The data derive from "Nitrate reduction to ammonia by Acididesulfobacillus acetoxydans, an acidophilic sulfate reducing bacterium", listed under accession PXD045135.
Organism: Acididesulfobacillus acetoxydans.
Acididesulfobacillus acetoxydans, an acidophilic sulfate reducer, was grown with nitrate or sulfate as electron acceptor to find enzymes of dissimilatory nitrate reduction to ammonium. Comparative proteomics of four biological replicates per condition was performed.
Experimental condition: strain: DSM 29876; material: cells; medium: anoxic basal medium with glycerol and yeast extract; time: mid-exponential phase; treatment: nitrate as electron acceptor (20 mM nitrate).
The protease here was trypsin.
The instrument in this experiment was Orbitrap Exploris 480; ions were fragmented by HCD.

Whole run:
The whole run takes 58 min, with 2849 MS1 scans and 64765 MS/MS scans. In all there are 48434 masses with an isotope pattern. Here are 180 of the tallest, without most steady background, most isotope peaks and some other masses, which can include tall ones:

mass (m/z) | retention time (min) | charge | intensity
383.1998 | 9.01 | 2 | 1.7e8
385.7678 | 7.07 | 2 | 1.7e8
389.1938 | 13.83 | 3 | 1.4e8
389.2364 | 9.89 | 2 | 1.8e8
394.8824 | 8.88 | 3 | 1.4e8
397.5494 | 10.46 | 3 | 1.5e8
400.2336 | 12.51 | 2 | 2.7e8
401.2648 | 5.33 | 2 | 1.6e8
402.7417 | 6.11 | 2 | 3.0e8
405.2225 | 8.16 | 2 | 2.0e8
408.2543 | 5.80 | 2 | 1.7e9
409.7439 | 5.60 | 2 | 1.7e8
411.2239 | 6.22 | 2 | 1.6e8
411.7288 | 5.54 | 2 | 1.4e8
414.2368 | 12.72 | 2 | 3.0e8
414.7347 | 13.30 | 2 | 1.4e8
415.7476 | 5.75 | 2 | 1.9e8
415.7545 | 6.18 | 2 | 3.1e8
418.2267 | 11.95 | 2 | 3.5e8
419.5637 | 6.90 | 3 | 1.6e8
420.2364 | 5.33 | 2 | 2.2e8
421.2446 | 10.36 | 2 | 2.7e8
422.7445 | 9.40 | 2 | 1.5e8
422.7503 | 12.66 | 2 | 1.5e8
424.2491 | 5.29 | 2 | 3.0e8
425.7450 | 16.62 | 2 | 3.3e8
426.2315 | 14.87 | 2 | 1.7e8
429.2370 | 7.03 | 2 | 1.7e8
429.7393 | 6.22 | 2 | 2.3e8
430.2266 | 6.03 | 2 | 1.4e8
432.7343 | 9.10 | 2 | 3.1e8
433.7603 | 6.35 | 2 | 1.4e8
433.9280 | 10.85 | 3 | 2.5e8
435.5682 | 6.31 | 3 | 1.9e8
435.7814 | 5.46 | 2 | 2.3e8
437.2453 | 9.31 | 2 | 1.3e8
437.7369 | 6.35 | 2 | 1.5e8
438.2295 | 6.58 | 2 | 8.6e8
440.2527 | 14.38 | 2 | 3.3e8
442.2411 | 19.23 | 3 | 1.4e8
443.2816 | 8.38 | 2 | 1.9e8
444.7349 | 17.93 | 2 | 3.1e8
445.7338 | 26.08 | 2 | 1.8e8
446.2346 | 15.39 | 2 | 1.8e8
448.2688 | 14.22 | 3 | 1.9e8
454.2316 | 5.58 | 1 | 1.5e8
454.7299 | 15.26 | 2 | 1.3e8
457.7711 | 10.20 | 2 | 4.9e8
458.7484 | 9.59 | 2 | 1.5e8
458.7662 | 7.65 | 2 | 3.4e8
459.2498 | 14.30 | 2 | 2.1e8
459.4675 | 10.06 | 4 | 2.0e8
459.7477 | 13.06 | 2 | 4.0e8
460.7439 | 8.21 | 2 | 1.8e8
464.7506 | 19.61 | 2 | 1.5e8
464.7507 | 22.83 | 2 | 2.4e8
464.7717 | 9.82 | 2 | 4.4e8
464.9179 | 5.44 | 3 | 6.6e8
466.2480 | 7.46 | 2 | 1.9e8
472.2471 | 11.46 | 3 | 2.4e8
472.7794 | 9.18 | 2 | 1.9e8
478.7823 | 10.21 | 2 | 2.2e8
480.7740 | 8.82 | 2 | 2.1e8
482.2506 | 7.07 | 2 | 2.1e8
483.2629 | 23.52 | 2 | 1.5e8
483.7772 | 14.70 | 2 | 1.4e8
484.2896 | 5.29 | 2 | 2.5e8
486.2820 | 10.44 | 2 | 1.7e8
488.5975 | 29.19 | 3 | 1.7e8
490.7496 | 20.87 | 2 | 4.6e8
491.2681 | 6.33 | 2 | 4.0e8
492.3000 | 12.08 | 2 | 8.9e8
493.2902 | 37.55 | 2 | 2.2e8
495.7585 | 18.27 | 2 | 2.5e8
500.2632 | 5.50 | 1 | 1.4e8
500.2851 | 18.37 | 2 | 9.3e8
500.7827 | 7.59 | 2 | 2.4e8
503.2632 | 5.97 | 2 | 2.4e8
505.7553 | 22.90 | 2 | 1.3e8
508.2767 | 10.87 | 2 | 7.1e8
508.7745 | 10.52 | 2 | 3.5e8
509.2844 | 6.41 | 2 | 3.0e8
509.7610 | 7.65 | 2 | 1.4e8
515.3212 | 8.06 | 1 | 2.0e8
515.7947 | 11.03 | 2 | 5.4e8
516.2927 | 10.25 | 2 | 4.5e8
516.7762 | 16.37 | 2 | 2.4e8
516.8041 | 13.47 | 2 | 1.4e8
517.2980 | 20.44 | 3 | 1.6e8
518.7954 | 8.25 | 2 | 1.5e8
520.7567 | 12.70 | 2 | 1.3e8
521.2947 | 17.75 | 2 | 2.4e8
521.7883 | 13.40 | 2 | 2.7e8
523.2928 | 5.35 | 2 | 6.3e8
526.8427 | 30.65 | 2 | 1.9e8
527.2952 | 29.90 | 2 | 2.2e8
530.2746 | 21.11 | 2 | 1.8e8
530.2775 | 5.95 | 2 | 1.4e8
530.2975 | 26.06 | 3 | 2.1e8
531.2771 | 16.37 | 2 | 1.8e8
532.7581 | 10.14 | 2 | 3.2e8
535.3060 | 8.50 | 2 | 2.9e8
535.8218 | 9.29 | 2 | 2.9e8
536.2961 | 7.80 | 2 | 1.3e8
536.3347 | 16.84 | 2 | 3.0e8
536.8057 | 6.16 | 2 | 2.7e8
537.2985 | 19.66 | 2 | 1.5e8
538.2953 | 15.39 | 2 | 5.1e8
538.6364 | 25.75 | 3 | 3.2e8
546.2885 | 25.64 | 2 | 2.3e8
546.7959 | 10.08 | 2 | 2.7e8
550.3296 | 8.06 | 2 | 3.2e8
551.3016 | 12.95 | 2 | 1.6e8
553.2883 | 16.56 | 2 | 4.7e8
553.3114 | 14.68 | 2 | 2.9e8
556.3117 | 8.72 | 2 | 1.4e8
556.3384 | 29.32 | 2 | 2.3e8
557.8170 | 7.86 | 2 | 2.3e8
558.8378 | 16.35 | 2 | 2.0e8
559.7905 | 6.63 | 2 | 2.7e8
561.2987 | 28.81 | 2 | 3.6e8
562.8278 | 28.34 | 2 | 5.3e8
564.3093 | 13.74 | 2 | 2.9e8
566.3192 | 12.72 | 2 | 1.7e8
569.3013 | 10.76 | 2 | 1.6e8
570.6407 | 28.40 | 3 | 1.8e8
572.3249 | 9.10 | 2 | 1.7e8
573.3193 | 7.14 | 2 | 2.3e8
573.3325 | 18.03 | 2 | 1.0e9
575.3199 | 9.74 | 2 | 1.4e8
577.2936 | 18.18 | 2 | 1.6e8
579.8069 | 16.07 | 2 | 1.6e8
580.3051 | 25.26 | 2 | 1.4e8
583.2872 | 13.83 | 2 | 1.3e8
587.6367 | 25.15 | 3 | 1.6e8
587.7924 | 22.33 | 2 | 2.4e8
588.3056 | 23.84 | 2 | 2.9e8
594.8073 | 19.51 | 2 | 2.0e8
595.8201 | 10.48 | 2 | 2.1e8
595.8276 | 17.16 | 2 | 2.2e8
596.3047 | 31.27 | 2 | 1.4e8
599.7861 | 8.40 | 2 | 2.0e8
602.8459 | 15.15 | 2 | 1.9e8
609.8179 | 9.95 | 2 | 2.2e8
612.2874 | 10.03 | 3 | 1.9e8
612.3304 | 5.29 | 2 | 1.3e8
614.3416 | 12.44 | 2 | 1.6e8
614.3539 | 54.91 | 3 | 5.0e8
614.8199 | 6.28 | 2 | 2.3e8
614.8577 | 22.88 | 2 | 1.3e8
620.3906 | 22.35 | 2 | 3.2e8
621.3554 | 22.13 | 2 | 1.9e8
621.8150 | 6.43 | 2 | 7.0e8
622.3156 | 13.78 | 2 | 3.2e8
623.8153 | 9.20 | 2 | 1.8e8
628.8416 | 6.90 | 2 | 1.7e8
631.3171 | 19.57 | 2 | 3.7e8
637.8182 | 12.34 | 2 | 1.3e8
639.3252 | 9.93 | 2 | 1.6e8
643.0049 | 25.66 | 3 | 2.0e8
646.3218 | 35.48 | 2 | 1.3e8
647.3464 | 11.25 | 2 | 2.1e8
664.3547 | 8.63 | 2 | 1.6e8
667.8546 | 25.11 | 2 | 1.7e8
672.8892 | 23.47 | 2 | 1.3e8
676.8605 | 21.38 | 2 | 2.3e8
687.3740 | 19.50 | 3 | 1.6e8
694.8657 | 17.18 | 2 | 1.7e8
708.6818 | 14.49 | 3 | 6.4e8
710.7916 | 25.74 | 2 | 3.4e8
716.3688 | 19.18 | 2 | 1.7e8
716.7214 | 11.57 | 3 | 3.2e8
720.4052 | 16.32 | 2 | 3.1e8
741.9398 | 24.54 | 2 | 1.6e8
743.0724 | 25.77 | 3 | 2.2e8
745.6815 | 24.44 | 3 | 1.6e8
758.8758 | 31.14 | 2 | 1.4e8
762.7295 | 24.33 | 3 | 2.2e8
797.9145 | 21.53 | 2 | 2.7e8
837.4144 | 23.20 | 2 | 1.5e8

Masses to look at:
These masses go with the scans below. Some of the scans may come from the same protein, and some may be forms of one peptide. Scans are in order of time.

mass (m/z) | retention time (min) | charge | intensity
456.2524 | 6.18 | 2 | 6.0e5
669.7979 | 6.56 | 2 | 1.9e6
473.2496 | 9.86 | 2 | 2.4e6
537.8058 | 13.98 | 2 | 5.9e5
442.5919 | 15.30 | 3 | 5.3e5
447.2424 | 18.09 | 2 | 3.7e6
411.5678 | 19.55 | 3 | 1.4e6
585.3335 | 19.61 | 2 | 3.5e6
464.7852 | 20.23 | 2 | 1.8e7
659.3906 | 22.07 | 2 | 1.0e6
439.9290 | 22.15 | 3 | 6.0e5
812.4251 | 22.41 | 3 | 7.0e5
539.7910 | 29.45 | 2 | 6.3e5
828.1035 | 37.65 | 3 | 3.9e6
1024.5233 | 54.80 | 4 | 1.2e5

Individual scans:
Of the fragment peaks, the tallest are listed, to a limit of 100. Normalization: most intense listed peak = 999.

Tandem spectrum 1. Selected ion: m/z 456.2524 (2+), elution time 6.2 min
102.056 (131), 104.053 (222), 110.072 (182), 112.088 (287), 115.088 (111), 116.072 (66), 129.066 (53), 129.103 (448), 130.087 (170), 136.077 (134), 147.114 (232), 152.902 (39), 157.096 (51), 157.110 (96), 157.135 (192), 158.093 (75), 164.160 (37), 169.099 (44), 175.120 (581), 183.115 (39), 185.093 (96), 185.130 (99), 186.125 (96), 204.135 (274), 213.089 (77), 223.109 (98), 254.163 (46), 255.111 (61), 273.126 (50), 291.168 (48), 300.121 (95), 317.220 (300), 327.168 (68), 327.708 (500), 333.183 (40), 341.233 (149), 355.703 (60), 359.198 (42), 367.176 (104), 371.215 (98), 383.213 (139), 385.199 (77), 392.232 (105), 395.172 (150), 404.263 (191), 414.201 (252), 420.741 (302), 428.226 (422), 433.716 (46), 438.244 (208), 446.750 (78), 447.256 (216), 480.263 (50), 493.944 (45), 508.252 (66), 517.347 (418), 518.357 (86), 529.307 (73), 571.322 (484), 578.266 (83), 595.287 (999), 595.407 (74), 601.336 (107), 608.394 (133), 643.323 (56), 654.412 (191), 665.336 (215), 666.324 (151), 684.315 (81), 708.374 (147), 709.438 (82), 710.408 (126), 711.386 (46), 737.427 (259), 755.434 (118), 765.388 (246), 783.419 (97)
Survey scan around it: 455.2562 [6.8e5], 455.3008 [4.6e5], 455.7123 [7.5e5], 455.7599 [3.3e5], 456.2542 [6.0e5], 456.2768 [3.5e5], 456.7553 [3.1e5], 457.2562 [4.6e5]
Annotation: imm(E) (102.056) | imm(R-NH3) (112.088) | y1-H2O (129.103) | y1-NH3 (130.087) | y1 (147.114) | y2-H2O (186.125) | y2 (204.135) | b2 (254.163) | y3 (317.220) | b3 (383.213) | precursor-H2O(2+) (447.256) | b4 (480.263) | y5 (529.307) | b5-NH3 (578.266) | b5 (595.287) | b6 (708.374) | b7 (765.388)
Rank 1: RPEPDLGK
Conf.: 99%
Could also be: n/a
Source protein: Histidine biosynthesis bifunctional protein HisIE (hisI, A0A8S0WQ58)

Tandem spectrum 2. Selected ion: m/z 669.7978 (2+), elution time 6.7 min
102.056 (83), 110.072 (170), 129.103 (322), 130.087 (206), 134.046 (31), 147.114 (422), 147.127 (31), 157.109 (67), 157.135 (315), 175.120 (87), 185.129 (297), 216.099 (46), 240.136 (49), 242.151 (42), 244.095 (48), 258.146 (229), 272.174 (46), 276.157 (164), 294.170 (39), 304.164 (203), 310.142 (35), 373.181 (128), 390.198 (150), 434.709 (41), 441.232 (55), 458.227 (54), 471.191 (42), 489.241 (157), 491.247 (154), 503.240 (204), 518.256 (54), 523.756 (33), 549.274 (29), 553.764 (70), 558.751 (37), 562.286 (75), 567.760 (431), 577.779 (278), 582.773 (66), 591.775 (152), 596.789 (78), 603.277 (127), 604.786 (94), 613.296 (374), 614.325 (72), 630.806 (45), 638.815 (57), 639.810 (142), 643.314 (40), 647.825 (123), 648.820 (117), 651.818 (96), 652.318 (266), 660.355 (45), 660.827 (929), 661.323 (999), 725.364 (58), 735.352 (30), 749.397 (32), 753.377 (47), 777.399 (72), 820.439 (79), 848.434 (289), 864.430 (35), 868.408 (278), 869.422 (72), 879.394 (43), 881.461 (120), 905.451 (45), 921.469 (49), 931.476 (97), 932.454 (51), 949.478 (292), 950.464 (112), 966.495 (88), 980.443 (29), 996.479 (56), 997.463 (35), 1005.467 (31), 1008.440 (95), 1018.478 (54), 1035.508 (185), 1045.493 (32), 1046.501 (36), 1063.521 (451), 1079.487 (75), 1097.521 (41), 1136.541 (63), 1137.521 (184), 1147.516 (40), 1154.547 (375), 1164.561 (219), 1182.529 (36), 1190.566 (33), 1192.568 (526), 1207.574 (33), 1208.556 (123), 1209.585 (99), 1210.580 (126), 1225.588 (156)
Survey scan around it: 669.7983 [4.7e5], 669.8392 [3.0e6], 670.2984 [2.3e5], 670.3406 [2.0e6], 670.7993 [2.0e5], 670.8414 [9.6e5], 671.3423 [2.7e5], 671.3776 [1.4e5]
Annotation: imm(E) (102.056) | imm(H) (110.072) | y1 (134.046) | b2-H2O (276.157) | b2 (294.170) | b8(2+) (434.709) | y4 (471.191) | b9(2+) (503.240) | b5-NH3 (518.256) | b10-H2O(2+) (558.751) | b10(2+) (567.760) | b11(2+) (603.277) | b7 (753.377) | b8 (868.408) | b9 (1005.467)
Rank 1: RHPSGFADHEAD
Conf.: 90%
Could also be: n/a
Source protein: UDP-glucose 4-epimerase (DEACI_2065, A0A8S0W821)

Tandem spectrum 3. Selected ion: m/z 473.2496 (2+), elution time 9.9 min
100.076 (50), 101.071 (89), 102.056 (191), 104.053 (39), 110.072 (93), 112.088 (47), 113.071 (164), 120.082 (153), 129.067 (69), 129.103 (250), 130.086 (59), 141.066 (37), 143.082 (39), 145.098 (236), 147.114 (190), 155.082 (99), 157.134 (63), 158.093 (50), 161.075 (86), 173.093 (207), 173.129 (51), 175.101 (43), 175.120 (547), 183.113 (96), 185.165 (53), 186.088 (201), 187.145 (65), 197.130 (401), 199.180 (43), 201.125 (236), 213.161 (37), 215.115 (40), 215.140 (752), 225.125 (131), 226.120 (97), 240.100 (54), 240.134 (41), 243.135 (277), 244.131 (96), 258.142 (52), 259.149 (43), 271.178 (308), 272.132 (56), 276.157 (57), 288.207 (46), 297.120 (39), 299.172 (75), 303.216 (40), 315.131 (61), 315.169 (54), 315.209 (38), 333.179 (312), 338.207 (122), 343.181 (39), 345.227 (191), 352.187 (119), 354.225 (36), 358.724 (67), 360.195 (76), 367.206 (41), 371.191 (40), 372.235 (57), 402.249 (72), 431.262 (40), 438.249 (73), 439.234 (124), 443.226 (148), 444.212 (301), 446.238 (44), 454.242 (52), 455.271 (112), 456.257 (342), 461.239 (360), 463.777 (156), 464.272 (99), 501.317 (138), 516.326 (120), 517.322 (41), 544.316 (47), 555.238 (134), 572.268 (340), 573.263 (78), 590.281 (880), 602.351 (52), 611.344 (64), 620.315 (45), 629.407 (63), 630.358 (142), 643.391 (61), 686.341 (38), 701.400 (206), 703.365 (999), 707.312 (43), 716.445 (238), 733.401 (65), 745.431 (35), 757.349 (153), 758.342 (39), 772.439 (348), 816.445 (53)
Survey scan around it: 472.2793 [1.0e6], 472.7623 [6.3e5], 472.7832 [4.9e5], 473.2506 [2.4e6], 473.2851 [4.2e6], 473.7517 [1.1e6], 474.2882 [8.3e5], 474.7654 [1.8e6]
Annotation: imm(Q) (101.071) | a1 (102.056) | y1-H2O (129.103) | y1-NH3 (130.086) | y1 (147.114) | a2 (215.140) | b2-H2O (225.125) | b2 (243.135) | y2 (276.157) | internal EQG-H2O (297.120) | internal EQG (315.131) | y3-H2O (315.169) | y3 (333.179) | b3-H2O (338.207) | y6-H2O(2+) (343.181) | y6(2+) (352.187) | internal LEQ (371.191) | y4-H2O (443.226) | y4-NH3 (444.212) | y4 (461.239) | y5-H2O (572.268) | y5 (590.281) | y6-NH3 (686.341) | y6 (703.365) | y7 (816.445)
Rank 1: ELLEQGEK
Conf.: 99%
Could also be: n/a
Source protein: UDP-glucose 4-epimerase (DEACI_2065, A0A8S0W821)
Likely also present: ATAAEVINR [z=2] - b2 (173.093) | y1 (175.120) | b3 (244.131) | y3 (402.249) | y4 (501.317) | y5 (630.358) | y6 (701.400) | y7 (772.439)

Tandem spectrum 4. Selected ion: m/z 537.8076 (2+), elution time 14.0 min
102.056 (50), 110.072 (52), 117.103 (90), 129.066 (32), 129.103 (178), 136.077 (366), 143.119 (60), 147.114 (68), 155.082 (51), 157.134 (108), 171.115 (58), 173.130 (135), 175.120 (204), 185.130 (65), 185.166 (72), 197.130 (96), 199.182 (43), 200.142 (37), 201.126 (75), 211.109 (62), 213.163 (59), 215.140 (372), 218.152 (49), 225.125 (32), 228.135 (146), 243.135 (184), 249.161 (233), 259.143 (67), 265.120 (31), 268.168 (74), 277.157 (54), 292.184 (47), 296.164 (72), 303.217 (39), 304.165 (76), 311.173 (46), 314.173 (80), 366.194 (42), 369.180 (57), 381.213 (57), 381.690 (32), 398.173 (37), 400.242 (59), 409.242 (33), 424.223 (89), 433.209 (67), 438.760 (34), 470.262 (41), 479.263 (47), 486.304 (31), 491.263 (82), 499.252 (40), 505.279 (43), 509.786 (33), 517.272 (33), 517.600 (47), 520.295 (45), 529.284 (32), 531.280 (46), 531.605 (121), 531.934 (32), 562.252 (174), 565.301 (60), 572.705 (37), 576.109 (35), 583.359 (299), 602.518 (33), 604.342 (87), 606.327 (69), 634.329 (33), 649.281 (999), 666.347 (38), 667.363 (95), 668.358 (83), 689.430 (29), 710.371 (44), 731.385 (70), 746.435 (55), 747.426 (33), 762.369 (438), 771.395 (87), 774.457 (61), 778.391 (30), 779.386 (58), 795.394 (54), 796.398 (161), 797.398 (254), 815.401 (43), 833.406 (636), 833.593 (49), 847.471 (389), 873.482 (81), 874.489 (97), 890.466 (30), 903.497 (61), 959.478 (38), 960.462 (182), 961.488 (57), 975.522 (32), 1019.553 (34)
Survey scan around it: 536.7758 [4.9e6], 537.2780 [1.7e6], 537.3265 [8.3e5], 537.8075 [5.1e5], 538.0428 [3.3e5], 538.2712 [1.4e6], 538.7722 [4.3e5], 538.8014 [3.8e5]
Annotation: imm(Y) (136.077) | y1 (175.120) | a2 (200.142) | b2-NH3 (211.109) | b2 (228.135) | y2-NH3 (259.143) | y5(2+) (292.184) | b3-H2O (311.173) | y8-H2O(2+) (479.263) | y4 (486.304) | precursor-NH3(2+) (529.284) | y5 (583.359) | y7 (847.471) | y8 (975.522)
Rank 1: VQTYPPITR
Conf.: 95%
Could also be: n/a
Source protein: Uncharacterized protein (DEACI_1126, A0A8S0VW83)
Likely also present: ELALSEEER [z=2] - b2 (243.135) | y2 (304.165) | b3 (314.173) | y3 (433.209) | y4 (562.252) | y5 (649.281) | y6 (762.369) | y7 (833.406)

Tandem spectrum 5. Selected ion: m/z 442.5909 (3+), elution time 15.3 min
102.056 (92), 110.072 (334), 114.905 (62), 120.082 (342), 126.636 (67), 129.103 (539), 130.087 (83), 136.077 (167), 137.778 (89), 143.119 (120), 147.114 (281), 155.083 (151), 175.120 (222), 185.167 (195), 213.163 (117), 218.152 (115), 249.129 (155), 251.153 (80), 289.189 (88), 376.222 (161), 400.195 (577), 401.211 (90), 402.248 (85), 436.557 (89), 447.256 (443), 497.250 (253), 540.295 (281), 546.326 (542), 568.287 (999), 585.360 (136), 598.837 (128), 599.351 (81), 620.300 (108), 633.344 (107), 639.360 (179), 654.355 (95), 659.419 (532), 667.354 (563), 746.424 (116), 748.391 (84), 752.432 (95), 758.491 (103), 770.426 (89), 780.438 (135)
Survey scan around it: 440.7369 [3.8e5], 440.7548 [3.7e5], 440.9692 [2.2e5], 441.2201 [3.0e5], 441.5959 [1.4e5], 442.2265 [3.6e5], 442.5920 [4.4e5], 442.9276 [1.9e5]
Annotation: y1-H2O (129.103) | y1-NH3 (130.087) | y1 (147.114) | internal VL-CO (185.167) | internal VL (213.163) | y2 (218.152) | b5(2+) (249.129) | y3 (289.189) | y4 (376.222) | b4 (400.195) | y5 (447.256) | b5 (497.250) | a6 (540.295) | y6 (546.326) | b6 (568.287) | a7 (639.360) | y7 (659.419) | b7 (667.354) | y8 (758.491) | b8 (780.438)
Rank 1: RAGDPAVLVASAAK
Conf.: 99%
Could also be: n/a
Source protein: UDP-glucose 4-epimerase (DEACI_2065, A0A8S0W821)

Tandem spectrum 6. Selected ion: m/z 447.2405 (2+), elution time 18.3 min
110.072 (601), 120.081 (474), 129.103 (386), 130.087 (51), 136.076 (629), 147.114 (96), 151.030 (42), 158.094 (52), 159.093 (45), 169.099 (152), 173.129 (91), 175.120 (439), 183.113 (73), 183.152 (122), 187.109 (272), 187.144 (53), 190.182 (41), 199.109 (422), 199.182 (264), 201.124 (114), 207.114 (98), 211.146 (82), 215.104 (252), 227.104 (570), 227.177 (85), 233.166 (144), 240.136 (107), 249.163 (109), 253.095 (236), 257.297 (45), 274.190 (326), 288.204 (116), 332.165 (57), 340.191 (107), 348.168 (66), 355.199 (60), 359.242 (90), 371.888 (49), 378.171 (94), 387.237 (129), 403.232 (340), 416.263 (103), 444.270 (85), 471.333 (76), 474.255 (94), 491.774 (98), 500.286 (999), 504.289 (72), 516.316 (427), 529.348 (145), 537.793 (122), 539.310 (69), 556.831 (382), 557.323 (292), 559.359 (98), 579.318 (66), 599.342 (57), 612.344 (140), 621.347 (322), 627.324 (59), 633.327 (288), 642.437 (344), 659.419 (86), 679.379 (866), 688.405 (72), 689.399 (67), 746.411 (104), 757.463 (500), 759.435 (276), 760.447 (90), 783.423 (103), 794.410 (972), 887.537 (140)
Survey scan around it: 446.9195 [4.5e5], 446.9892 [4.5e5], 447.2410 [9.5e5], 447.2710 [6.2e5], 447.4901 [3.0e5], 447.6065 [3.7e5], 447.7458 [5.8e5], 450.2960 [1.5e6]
Annotation: imm(Y) (136.076) | y1-NH3 (158.094) | y1 (175.120) | a2 (187.109) | b2 (215.104) | y2 (274.190) | y5(2+) (340.191) | b3 (378.171) | y3 (403.232) | y4 (516.316) | y5 (679.379) | y6 (794.410)
Rank 1: VDYIEVR
Conf.: 99%
Could also be: n/a
Source protein: Pantothenate synthetase (panC, A0A8S0W6K1)
Likely also present: LLPEKAETVLAR [z=3] - b2 (227.177) | y3 (359.242) | y5 (559.359) | y6 (688.405) | y7 (759.435) | y8 (887.537)

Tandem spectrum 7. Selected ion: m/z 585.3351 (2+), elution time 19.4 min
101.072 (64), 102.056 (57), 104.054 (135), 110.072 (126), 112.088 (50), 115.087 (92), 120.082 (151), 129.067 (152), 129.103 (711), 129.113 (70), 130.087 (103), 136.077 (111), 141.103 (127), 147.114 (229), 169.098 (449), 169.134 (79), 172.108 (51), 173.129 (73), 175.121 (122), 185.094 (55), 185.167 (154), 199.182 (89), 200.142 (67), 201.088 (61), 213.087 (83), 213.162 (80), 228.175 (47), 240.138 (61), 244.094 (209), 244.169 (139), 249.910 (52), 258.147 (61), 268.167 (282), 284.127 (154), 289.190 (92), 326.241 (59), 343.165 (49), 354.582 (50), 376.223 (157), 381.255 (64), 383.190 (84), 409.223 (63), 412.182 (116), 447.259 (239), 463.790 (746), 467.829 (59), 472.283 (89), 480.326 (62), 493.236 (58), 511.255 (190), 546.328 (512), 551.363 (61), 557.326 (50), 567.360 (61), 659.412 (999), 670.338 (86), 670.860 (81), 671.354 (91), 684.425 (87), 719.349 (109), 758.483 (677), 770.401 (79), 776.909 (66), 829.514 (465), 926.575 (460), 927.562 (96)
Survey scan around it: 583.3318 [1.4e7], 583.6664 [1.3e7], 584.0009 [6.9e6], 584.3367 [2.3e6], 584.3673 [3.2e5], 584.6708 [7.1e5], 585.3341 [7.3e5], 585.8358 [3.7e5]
Compared with scan 5, the neutral mass is about 156.10 Da lighter. Recurring here: scan 5's y1, y3, y4, y5, y6, y7 and y8. Shifted by that mass: scan 5's b4 to 244.094 (b3 here), b6 to 412.182 (b5 here), b7 to 511.255 (b6 here).
Annotation: a2 (101.072) | b2 (129.067) | y1-H2O (129.103) | y1-NH3 (130.087) | internal PA-CO (141.103) | y1 (147.114) | internal PA (169.098) | internal DP-CO (185.094) | internal VL-CO (185.167) | y2-H2O (200.142) | internal DP (213.087) | internal VL (213.162) | internal VAS-H2O (240.138) | b3 (244.094) | internal VAS (258.147) | internal PAV (268.167) | internal DPA (284.127) | y3 (289.190) | y4 (376.223) | internal PAVL (381.255) | b5 (412.182) | y5 (447.259) | y10(2+) (463.790) | b6 (511.255) | y6 (546.328) | internal PAVLVA (551.363) | y7 (659.412) | y8 (758.483) | y9 (829.514) | y10 (926.575)
Rank 1: AGDPAVLVASAAK
Conf.: 99%
Could also be: n/a
Source protein: UDP-glucose 4-epimerase (DEACI_2065, A0A8S0W821)

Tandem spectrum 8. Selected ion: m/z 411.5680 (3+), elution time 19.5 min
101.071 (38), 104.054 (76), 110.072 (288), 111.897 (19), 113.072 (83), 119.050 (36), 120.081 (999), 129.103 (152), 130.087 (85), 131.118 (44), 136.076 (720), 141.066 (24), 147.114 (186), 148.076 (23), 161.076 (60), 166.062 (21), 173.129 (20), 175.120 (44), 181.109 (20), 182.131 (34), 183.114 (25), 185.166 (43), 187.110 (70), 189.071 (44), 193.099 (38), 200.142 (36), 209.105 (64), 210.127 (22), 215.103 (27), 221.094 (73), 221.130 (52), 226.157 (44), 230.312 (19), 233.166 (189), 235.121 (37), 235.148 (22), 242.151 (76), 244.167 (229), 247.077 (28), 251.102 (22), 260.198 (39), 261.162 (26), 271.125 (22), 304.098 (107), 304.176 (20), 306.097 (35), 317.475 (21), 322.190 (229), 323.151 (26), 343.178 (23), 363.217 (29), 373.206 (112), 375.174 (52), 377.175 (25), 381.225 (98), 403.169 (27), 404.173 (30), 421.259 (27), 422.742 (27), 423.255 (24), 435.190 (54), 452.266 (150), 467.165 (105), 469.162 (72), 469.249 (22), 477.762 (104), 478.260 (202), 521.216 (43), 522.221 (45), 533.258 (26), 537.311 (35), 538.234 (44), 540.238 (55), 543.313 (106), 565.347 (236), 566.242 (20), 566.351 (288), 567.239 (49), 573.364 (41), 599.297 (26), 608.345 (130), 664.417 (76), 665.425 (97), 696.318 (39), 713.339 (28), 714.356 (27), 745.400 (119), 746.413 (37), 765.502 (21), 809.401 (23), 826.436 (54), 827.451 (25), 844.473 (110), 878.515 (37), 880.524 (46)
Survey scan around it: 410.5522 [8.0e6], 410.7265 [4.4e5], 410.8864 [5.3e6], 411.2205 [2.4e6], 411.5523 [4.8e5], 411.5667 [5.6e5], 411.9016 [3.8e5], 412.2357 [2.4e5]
Annotation: imm(Q) (101.071) | imm(H) (110.072) | imm(F) (120.081) | y1-H2O (129.103) | y1-NH3 (130.087) | imm(Y) (136.076) | y1 (147.114) | internal HA-CO (181.109) | internal HA (209.105) | a2 (233.166) | internal LQ (242.151) | y2 (260.198) | b2 (261.162) | b5-H2O(2+) (304.176) | internal HAN (323.151) | y6(2+) (373.206) | y7(2+) (422.742) | y3 (423.255) | y8-NH3(2+) (478.260) | y4 (537.311) | y9(2+) (543.313) | y5 (608.345) | y6 (745.400) | y7-NH3 (827.451) | y7 (844.473)
Rank 1: FLQVHANYLK
Conf.: 99%
Could also be: n/a
Source protein: (2R)-sulfolactate sulfo-lyase subunit beta (DEACI_0052, A0A8S0WR55)
Likely also present: YGMDVVLAHPK [z=3] - b2 (221.094) | y2 (244.167) | y3 (381.225) | y4 (452.266) | b4 (467.165) | y5 (565.347) | y6 (664.417) | y8 (878.515)

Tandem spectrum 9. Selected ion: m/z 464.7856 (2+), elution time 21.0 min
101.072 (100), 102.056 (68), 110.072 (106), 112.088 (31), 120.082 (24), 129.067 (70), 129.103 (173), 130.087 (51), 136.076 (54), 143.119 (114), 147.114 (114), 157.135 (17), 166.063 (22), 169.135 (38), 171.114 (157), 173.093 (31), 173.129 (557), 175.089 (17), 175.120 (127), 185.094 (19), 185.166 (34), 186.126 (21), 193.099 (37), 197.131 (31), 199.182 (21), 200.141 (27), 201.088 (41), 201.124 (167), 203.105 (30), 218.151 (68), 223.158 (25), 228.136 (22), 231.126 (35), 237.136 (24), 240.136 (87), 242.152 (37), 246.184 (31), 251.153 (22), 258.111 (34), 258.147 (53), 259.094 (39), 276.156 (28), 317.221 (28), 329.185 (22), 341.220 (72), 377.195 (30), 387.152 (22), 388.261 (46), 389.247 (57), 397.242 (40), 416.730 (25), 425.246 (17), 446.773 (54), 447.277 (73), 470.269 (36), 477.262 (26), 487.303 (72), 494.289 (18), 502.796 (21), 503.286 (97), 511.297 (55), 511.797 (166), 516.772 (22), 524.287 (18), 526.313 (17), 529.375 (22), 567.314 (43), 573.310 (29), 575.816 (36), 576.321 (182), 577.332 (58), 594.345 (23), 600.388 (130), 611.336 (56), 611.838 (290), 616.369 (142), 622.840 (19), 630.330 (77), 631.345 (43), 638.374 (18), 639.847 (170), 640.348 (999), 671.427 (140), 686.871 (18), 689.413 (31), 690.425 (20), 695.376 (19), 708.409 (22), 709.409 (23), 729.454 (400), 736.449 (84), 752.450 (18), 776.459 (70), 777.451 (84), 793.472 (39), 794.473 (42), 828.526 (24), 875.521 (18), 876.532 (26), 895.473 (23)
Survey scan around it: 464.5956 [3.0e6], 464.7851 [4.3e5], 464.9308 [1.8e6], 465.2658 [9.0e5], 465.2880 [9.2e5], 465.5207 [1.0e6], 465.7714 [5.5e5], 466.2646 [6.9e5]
Annotation: no assignments
Rank 1: unidentified

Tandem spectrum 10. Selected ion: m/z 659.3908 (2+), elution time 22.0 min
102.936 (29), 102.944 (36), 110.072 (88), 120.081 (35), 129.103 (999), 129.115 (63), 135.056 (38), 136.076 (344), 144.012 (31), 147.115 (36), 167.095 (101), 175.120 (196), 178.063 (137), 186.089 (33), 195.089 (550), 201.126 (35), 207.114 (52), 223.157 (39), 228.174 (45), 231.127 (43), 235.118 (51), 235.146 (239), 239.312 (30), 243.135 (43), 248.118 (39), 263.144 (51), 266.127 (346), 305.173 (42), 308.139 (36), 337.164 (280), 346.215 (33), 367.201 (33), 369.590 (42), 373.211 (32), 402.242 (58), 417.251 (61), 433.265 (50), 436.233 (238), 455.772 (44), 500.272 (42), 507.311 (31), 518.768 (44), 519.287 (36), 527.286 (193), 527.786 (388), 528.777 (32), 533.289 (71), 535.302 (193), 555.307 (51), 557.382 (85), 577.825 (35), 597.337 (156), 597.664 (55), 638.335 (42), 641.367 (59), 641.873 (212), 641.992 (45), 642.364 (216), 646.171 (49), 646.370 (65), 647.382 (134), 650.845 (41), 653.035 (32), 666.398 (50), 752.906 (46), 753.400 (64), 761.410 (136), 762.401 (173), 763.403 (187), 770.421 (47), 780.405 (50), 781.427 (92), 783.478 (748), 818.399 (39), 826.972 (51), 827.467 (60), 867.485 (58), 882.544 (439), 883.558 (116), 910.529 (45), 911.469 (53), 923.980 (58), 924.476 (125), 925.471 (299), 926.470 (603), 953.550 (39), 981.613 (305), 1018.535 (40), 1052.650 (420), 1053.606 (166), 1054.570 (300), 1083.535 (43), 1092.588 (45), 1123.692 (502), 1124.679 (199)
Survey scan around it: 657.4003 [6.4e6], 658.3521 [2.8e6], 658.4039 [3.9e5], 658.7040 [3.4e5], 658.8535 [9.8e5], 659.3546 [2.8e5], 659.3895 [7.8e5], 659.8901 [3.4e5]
Annotation: imm(H) (110.072) | imm(R) (129.115) | a2 (167.095) | y1 (175.120) | b2 (195.089) | b3-H2O (248.118) | b3 (266.127) | b4 (337.164) | y8-NH3(2+) (433.265) | b5 (436.233) | b6 (535.302) | y5 (557.382) | y7 (783.478) | y8 (882.544) | y9 (981.613) | y10 (1052.650) | y11 (1123.692)
Rank 1: GHAAVVPEGLLVR
Conf.: 99%
Could also be: n/a
Source protein: UDP-glucose 4-epimerase (DEACI_2065, A0A8S0W821)

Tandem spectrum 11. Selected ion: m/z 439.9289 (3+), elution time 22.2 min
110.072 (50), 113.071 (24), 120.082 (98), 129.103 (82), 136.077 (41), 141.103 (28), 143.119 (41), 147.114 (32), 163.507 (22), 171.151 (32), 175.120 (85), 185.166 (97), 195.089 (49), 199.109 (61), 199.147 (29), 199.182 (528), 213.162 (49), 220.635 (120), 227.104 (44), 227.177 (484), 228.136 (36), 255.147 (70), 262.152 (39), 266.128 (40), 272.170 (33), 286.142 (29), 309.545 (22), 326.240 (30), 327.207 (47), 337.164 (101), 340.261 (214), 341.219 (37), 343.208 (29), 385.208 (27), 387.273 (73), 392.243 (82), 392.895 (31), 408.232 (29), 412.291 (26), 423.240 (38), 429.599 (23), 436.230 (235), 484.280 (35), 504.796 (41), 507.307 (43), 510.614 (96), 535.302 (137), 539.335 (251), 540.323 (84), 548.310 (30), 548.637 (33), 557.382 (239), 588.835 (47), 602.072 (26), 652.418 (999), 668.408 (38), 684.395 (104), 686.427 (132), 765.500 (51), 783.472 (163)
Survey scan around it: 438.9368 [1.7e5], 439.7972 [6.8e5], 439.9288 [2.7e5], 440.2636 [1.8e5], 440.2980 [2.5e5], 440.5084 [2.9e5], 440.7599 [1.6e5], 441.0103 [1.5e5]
The same neutral mass as scan 10, in a different charge state and at about the same time. The peaks in common include that scan's b2, b3, b4, b5, b6, y1, y5 and y7.
Annotation: imm(H) (110.072) | y1 (175.120) | b2 (195.089) | b3 (266.128) | b4 (337.164) | internal AAVV (341.219) | y3 (387.273) | y7(2+) (392.243) | b5 (436.230) | a6 (507.307) | b6 (535.302) | y5 (557.382) | y6-H2O (668.408) | y6 (686.427) | y7 (783.472)
Rank 1: GHAAVVPEGLLVR
Conf.: 99%
Could also be: n/a
Source protein: UDP-glucose 4-epimerase (DEACI_2065, A0A8S0W821)
Likely also present: LILVPAPR [z=2] - b2 (227.177) | b3 (340.261) | y5 (539.335) | y6 (652.418) | y7 (765.500)

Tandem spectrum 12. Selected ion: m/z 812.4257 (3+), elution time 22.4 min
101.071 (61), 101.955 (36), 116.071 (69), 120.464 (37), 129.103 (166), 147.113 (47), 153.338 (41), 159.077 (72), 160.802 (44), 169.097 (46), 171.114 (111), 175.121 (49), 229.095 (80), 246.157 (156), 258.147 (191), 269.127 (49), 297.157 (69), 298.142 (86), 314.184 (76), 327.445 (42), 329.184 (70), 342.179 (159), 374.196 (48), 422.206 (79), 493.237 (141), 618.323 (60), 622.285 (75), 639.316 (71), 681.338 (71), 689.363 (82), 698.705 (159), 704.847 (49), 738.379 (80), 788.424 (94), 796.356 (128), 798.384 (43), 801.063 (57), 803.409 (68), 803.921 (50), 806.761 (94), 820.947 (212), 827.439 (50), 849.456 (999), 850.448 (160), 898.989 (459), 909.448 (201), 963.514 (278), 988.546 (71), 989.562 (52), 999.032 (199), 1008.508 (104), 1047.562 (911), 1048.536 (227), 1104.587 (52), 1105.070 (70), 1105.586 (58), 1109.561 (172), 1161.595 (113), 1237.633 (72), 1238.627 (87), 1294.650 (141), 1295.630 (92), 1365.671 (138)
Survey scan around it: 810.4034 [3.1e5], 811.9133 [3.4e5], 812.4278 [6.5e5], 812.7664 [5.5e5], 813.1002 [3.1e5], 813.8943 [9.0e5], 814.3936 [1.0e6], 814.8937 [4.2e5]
Annotation: imm(Q) (101.071) | internal PA (169.097) | b2 (171.114) | y1 (175.121) | internal GGN (229.095) | y2 (246.157) | internal GNP (269.127) | internal PAE (298.142) | a4 (314.184) | b4 (342.179) | b5-NH3 (422.206) | b6-NH3 (493.237) | y6 (618.323) | b7-NH3 (622.285) | b7 (639.316) | y7 (689.363) | b8 (738.379) | y8 (788.424) | precursor-NH3(3+) (806.761) | y16(2+) (820.947) | y17(2+) (849.456) | y18(2+) (898.989) | y19(2+) (963.514) | y10 (988.546) | y20(2+) (999.032) | y21(2+) (1047.562) | y22(2+) (1104.587) | y24(2+) (1161.595)
Rank 1: LGGNPAEVGPGQRVDTVVAVGTDAR
Conf.: 90%
Could also be: n/a
Source protein: Uncharacterized protein (DEACI_1126, A0A8S0VW83)
Likely also present: SAVAGGATVIDNSSAFR [z=2] - b2 (159.077) | b3 (258.147) | b4 (329.184) | y6 (681.338) | y8 (909.448) | y10 (1109.561) | y12 (1237.633) | y13 (1294.650)

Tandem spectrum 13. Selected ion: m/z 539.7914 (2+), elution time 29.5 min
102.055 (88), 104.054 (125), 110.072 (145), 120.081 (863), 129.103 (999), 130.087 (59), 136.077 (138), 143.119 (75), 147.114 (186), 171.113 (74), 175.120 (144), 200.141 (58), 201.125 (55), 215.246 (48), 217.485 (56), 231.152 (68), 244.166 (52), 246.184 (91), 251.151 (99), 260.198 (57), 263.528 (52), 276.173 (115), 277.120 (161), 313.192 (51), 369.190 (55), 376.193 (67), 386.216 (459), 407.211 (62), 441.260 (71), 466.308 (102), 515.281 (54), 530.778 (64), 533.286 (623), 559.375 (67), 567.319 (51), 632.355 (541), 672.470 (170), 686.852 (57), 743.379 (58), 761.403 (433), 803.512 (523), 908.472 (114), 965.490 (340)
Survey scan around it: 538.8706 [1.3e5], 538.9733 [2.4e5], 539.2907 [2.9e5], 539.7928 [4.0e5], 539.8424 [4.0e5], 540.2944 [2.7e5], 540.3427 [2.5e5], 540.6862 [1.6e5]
Annotation: imm(E) (102.055) | imm(F) (120.081) | a2 (143.119) | b2 (171.113) | y1 (175.120) | internal FE (277.120) | y4-NH3 (369.190) | y4 (386.216) | y5 (533.286) | y6 (632.355) | y7 (761.403) | y8 (908.472) | y9 (965.490)
Rank 1: LGFEVFPGGR
Conf.: 99%
Could also be: n/a
Source protein: Ribosomal RNA small subunit methyltransferase J (DEACI_2607, A0A8S0XC32)

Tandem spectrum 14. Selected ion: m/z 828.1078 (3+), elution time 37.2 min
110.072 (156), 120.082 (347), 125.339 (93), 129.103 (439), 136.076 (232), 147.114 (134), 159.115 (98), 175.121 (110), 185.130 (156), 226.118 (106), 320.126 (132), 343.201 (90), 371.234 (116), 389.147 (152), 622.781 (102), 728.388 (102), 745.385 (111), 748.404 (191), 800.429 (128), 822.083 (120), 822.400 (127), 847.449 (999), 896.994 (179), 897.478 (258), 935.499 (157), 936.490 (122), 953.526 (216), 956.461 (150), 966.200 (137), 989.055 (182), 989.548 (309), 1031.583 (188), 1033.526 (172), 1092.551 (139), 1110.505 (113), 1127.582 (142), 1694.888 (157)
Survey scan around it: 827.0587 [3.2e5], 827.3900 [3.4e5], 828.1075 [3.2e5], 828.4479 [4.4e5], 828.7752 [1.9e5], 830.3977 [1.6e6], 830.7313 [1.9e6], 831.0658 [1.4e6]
Annotation: imm(H) (110.072) | imm(F) (120.082) | imm(Y) (136.076) | y1 (175.121) | internal AL (185.130) | b3 (320.126) | internal SVAL (371.234) | b4-H2O (389.147) | y13(2+) (748.404) | y15(2+) (847.449) | y16(2+) (896.994) | y17(2+) (953.526) | b18(2+) (956.461) | y18(2+) (989.055) | y18(2+) iso1 (989.548) | y9 (1031.583)
Rank 1: DGFSVALVPTMGYLHEGHLALVR
Conf.: 90%
Could also be: n/a
Source protein: Pantothenate synthetase (panC, A0A8S0W6K1)

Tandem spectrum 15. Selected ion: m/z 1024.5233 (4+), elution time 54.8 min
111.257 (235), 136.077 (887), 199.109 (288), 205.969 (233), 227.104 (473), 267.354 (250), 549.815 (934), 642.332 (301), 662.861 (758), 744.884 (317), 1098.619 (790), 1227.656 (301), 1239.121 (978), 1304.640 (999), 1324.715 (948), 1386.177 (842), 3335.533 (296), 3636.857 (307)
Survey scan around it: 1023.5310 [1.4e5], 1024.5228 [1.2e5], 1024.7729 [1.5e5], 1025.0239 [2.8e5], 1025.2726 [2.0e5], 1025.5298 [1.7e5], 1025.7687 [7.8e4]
Annotation: imm(Y) (136.077) | internal PE-CO (199.109) | internal PE (227.104) | y10(2+) (549.815) | y12(2+) (662.861) | y10 (1098.619) | y11 (1227.656) | b24(2+) (1239.121) | b25(2+) (1304.640) | y12 (1324.715) | b26(2+) (1386.177)
Rank 1: DLERDAALAAEAGVALLFHPSAEEMYPEPNLTQIEVGK
Conf.: 60%
Could also be: n/a
Source protein: Pantothenate synthetase (panC, A0A8S0W6K1), if the peptide is right

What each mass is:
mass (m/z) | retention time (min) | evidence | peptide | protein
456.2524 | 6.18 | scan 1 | RPEPDLGK | hisI
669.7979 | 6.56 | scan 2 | RHPSGFADHEAD | UDP-glucose 4-epimerase (A0A8S0W821)
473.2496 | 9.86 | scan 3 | ELLEQGEK | UDP-glucose 4-epimerase (A0A8S0W821)
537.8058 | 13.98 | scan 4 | VQTYPPITR | Uncharacterized protein (A0A8S0VW83)
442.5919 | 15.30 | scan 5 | RAGDPAVLVASAAK | UDP-glucose 4-epimerase (A0A8S0W821)
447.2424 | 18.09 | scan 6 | VDYIEVR | panC
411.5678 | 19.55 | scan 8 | FLQVHANYLK | (2R)-sulfolactate sulfo-lyase subunit beta (A0A8S0WR55)
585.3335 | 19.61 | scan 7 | AGDPAVLVASAAK | UDP-glucose 4-epimerase (A0A8S0W821)
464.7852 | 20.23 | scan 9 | not assigned | -
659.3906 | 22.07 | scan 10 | GHAAVVPEGLLVR | UDP-glucose 4-epimerase (A0A8S0W821)
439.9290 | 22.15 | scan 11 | GHAAVVPEGLLVR | UDP-glucose 4-epimerase (A0A8S0W821)
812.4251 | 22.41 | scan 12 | LGGNPAEVGPGQRVDTVVAVGTDAR | Uncharacterized protein (A0A8S0VW83)
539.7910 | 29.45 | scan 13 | LGFEVFPGGR | Ribosomal RNA small subunit methyltransferase J (A0A8S0XC32)
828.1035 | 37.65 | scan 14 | DGFSVALVPTMGYLHEGHLALVR | panC
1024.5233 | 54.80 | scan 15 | DLERDAALAAEAGVALLFHPSAEEMYPEPNLTQIEVGK (uncertain) | panC, if the peptide is right

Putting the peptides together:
- Scans 2, 3, 5, 7, 10 and 11: 5 peptides of UDP-glucose 4-epimerase (DEACI_2065, A0A8S0W821). These scans cover residues 19-26, 36-48, 281-294 and 321-332 of its 332 residues.
- Scans 4 and 12: 2 peptides of Uncharacterized protein (DEACI_1126, A0A8S0VW83). These scans cover residues 34-58 and 226-234 of its 284 residues.
- Scans 6 and 14: 2 peptides of Pantothenate synthetase (panC, A0A8S0W6K1). These scans cover residues 20-42 and 238-244 of its 287 residues. Scan 15 may belong here too.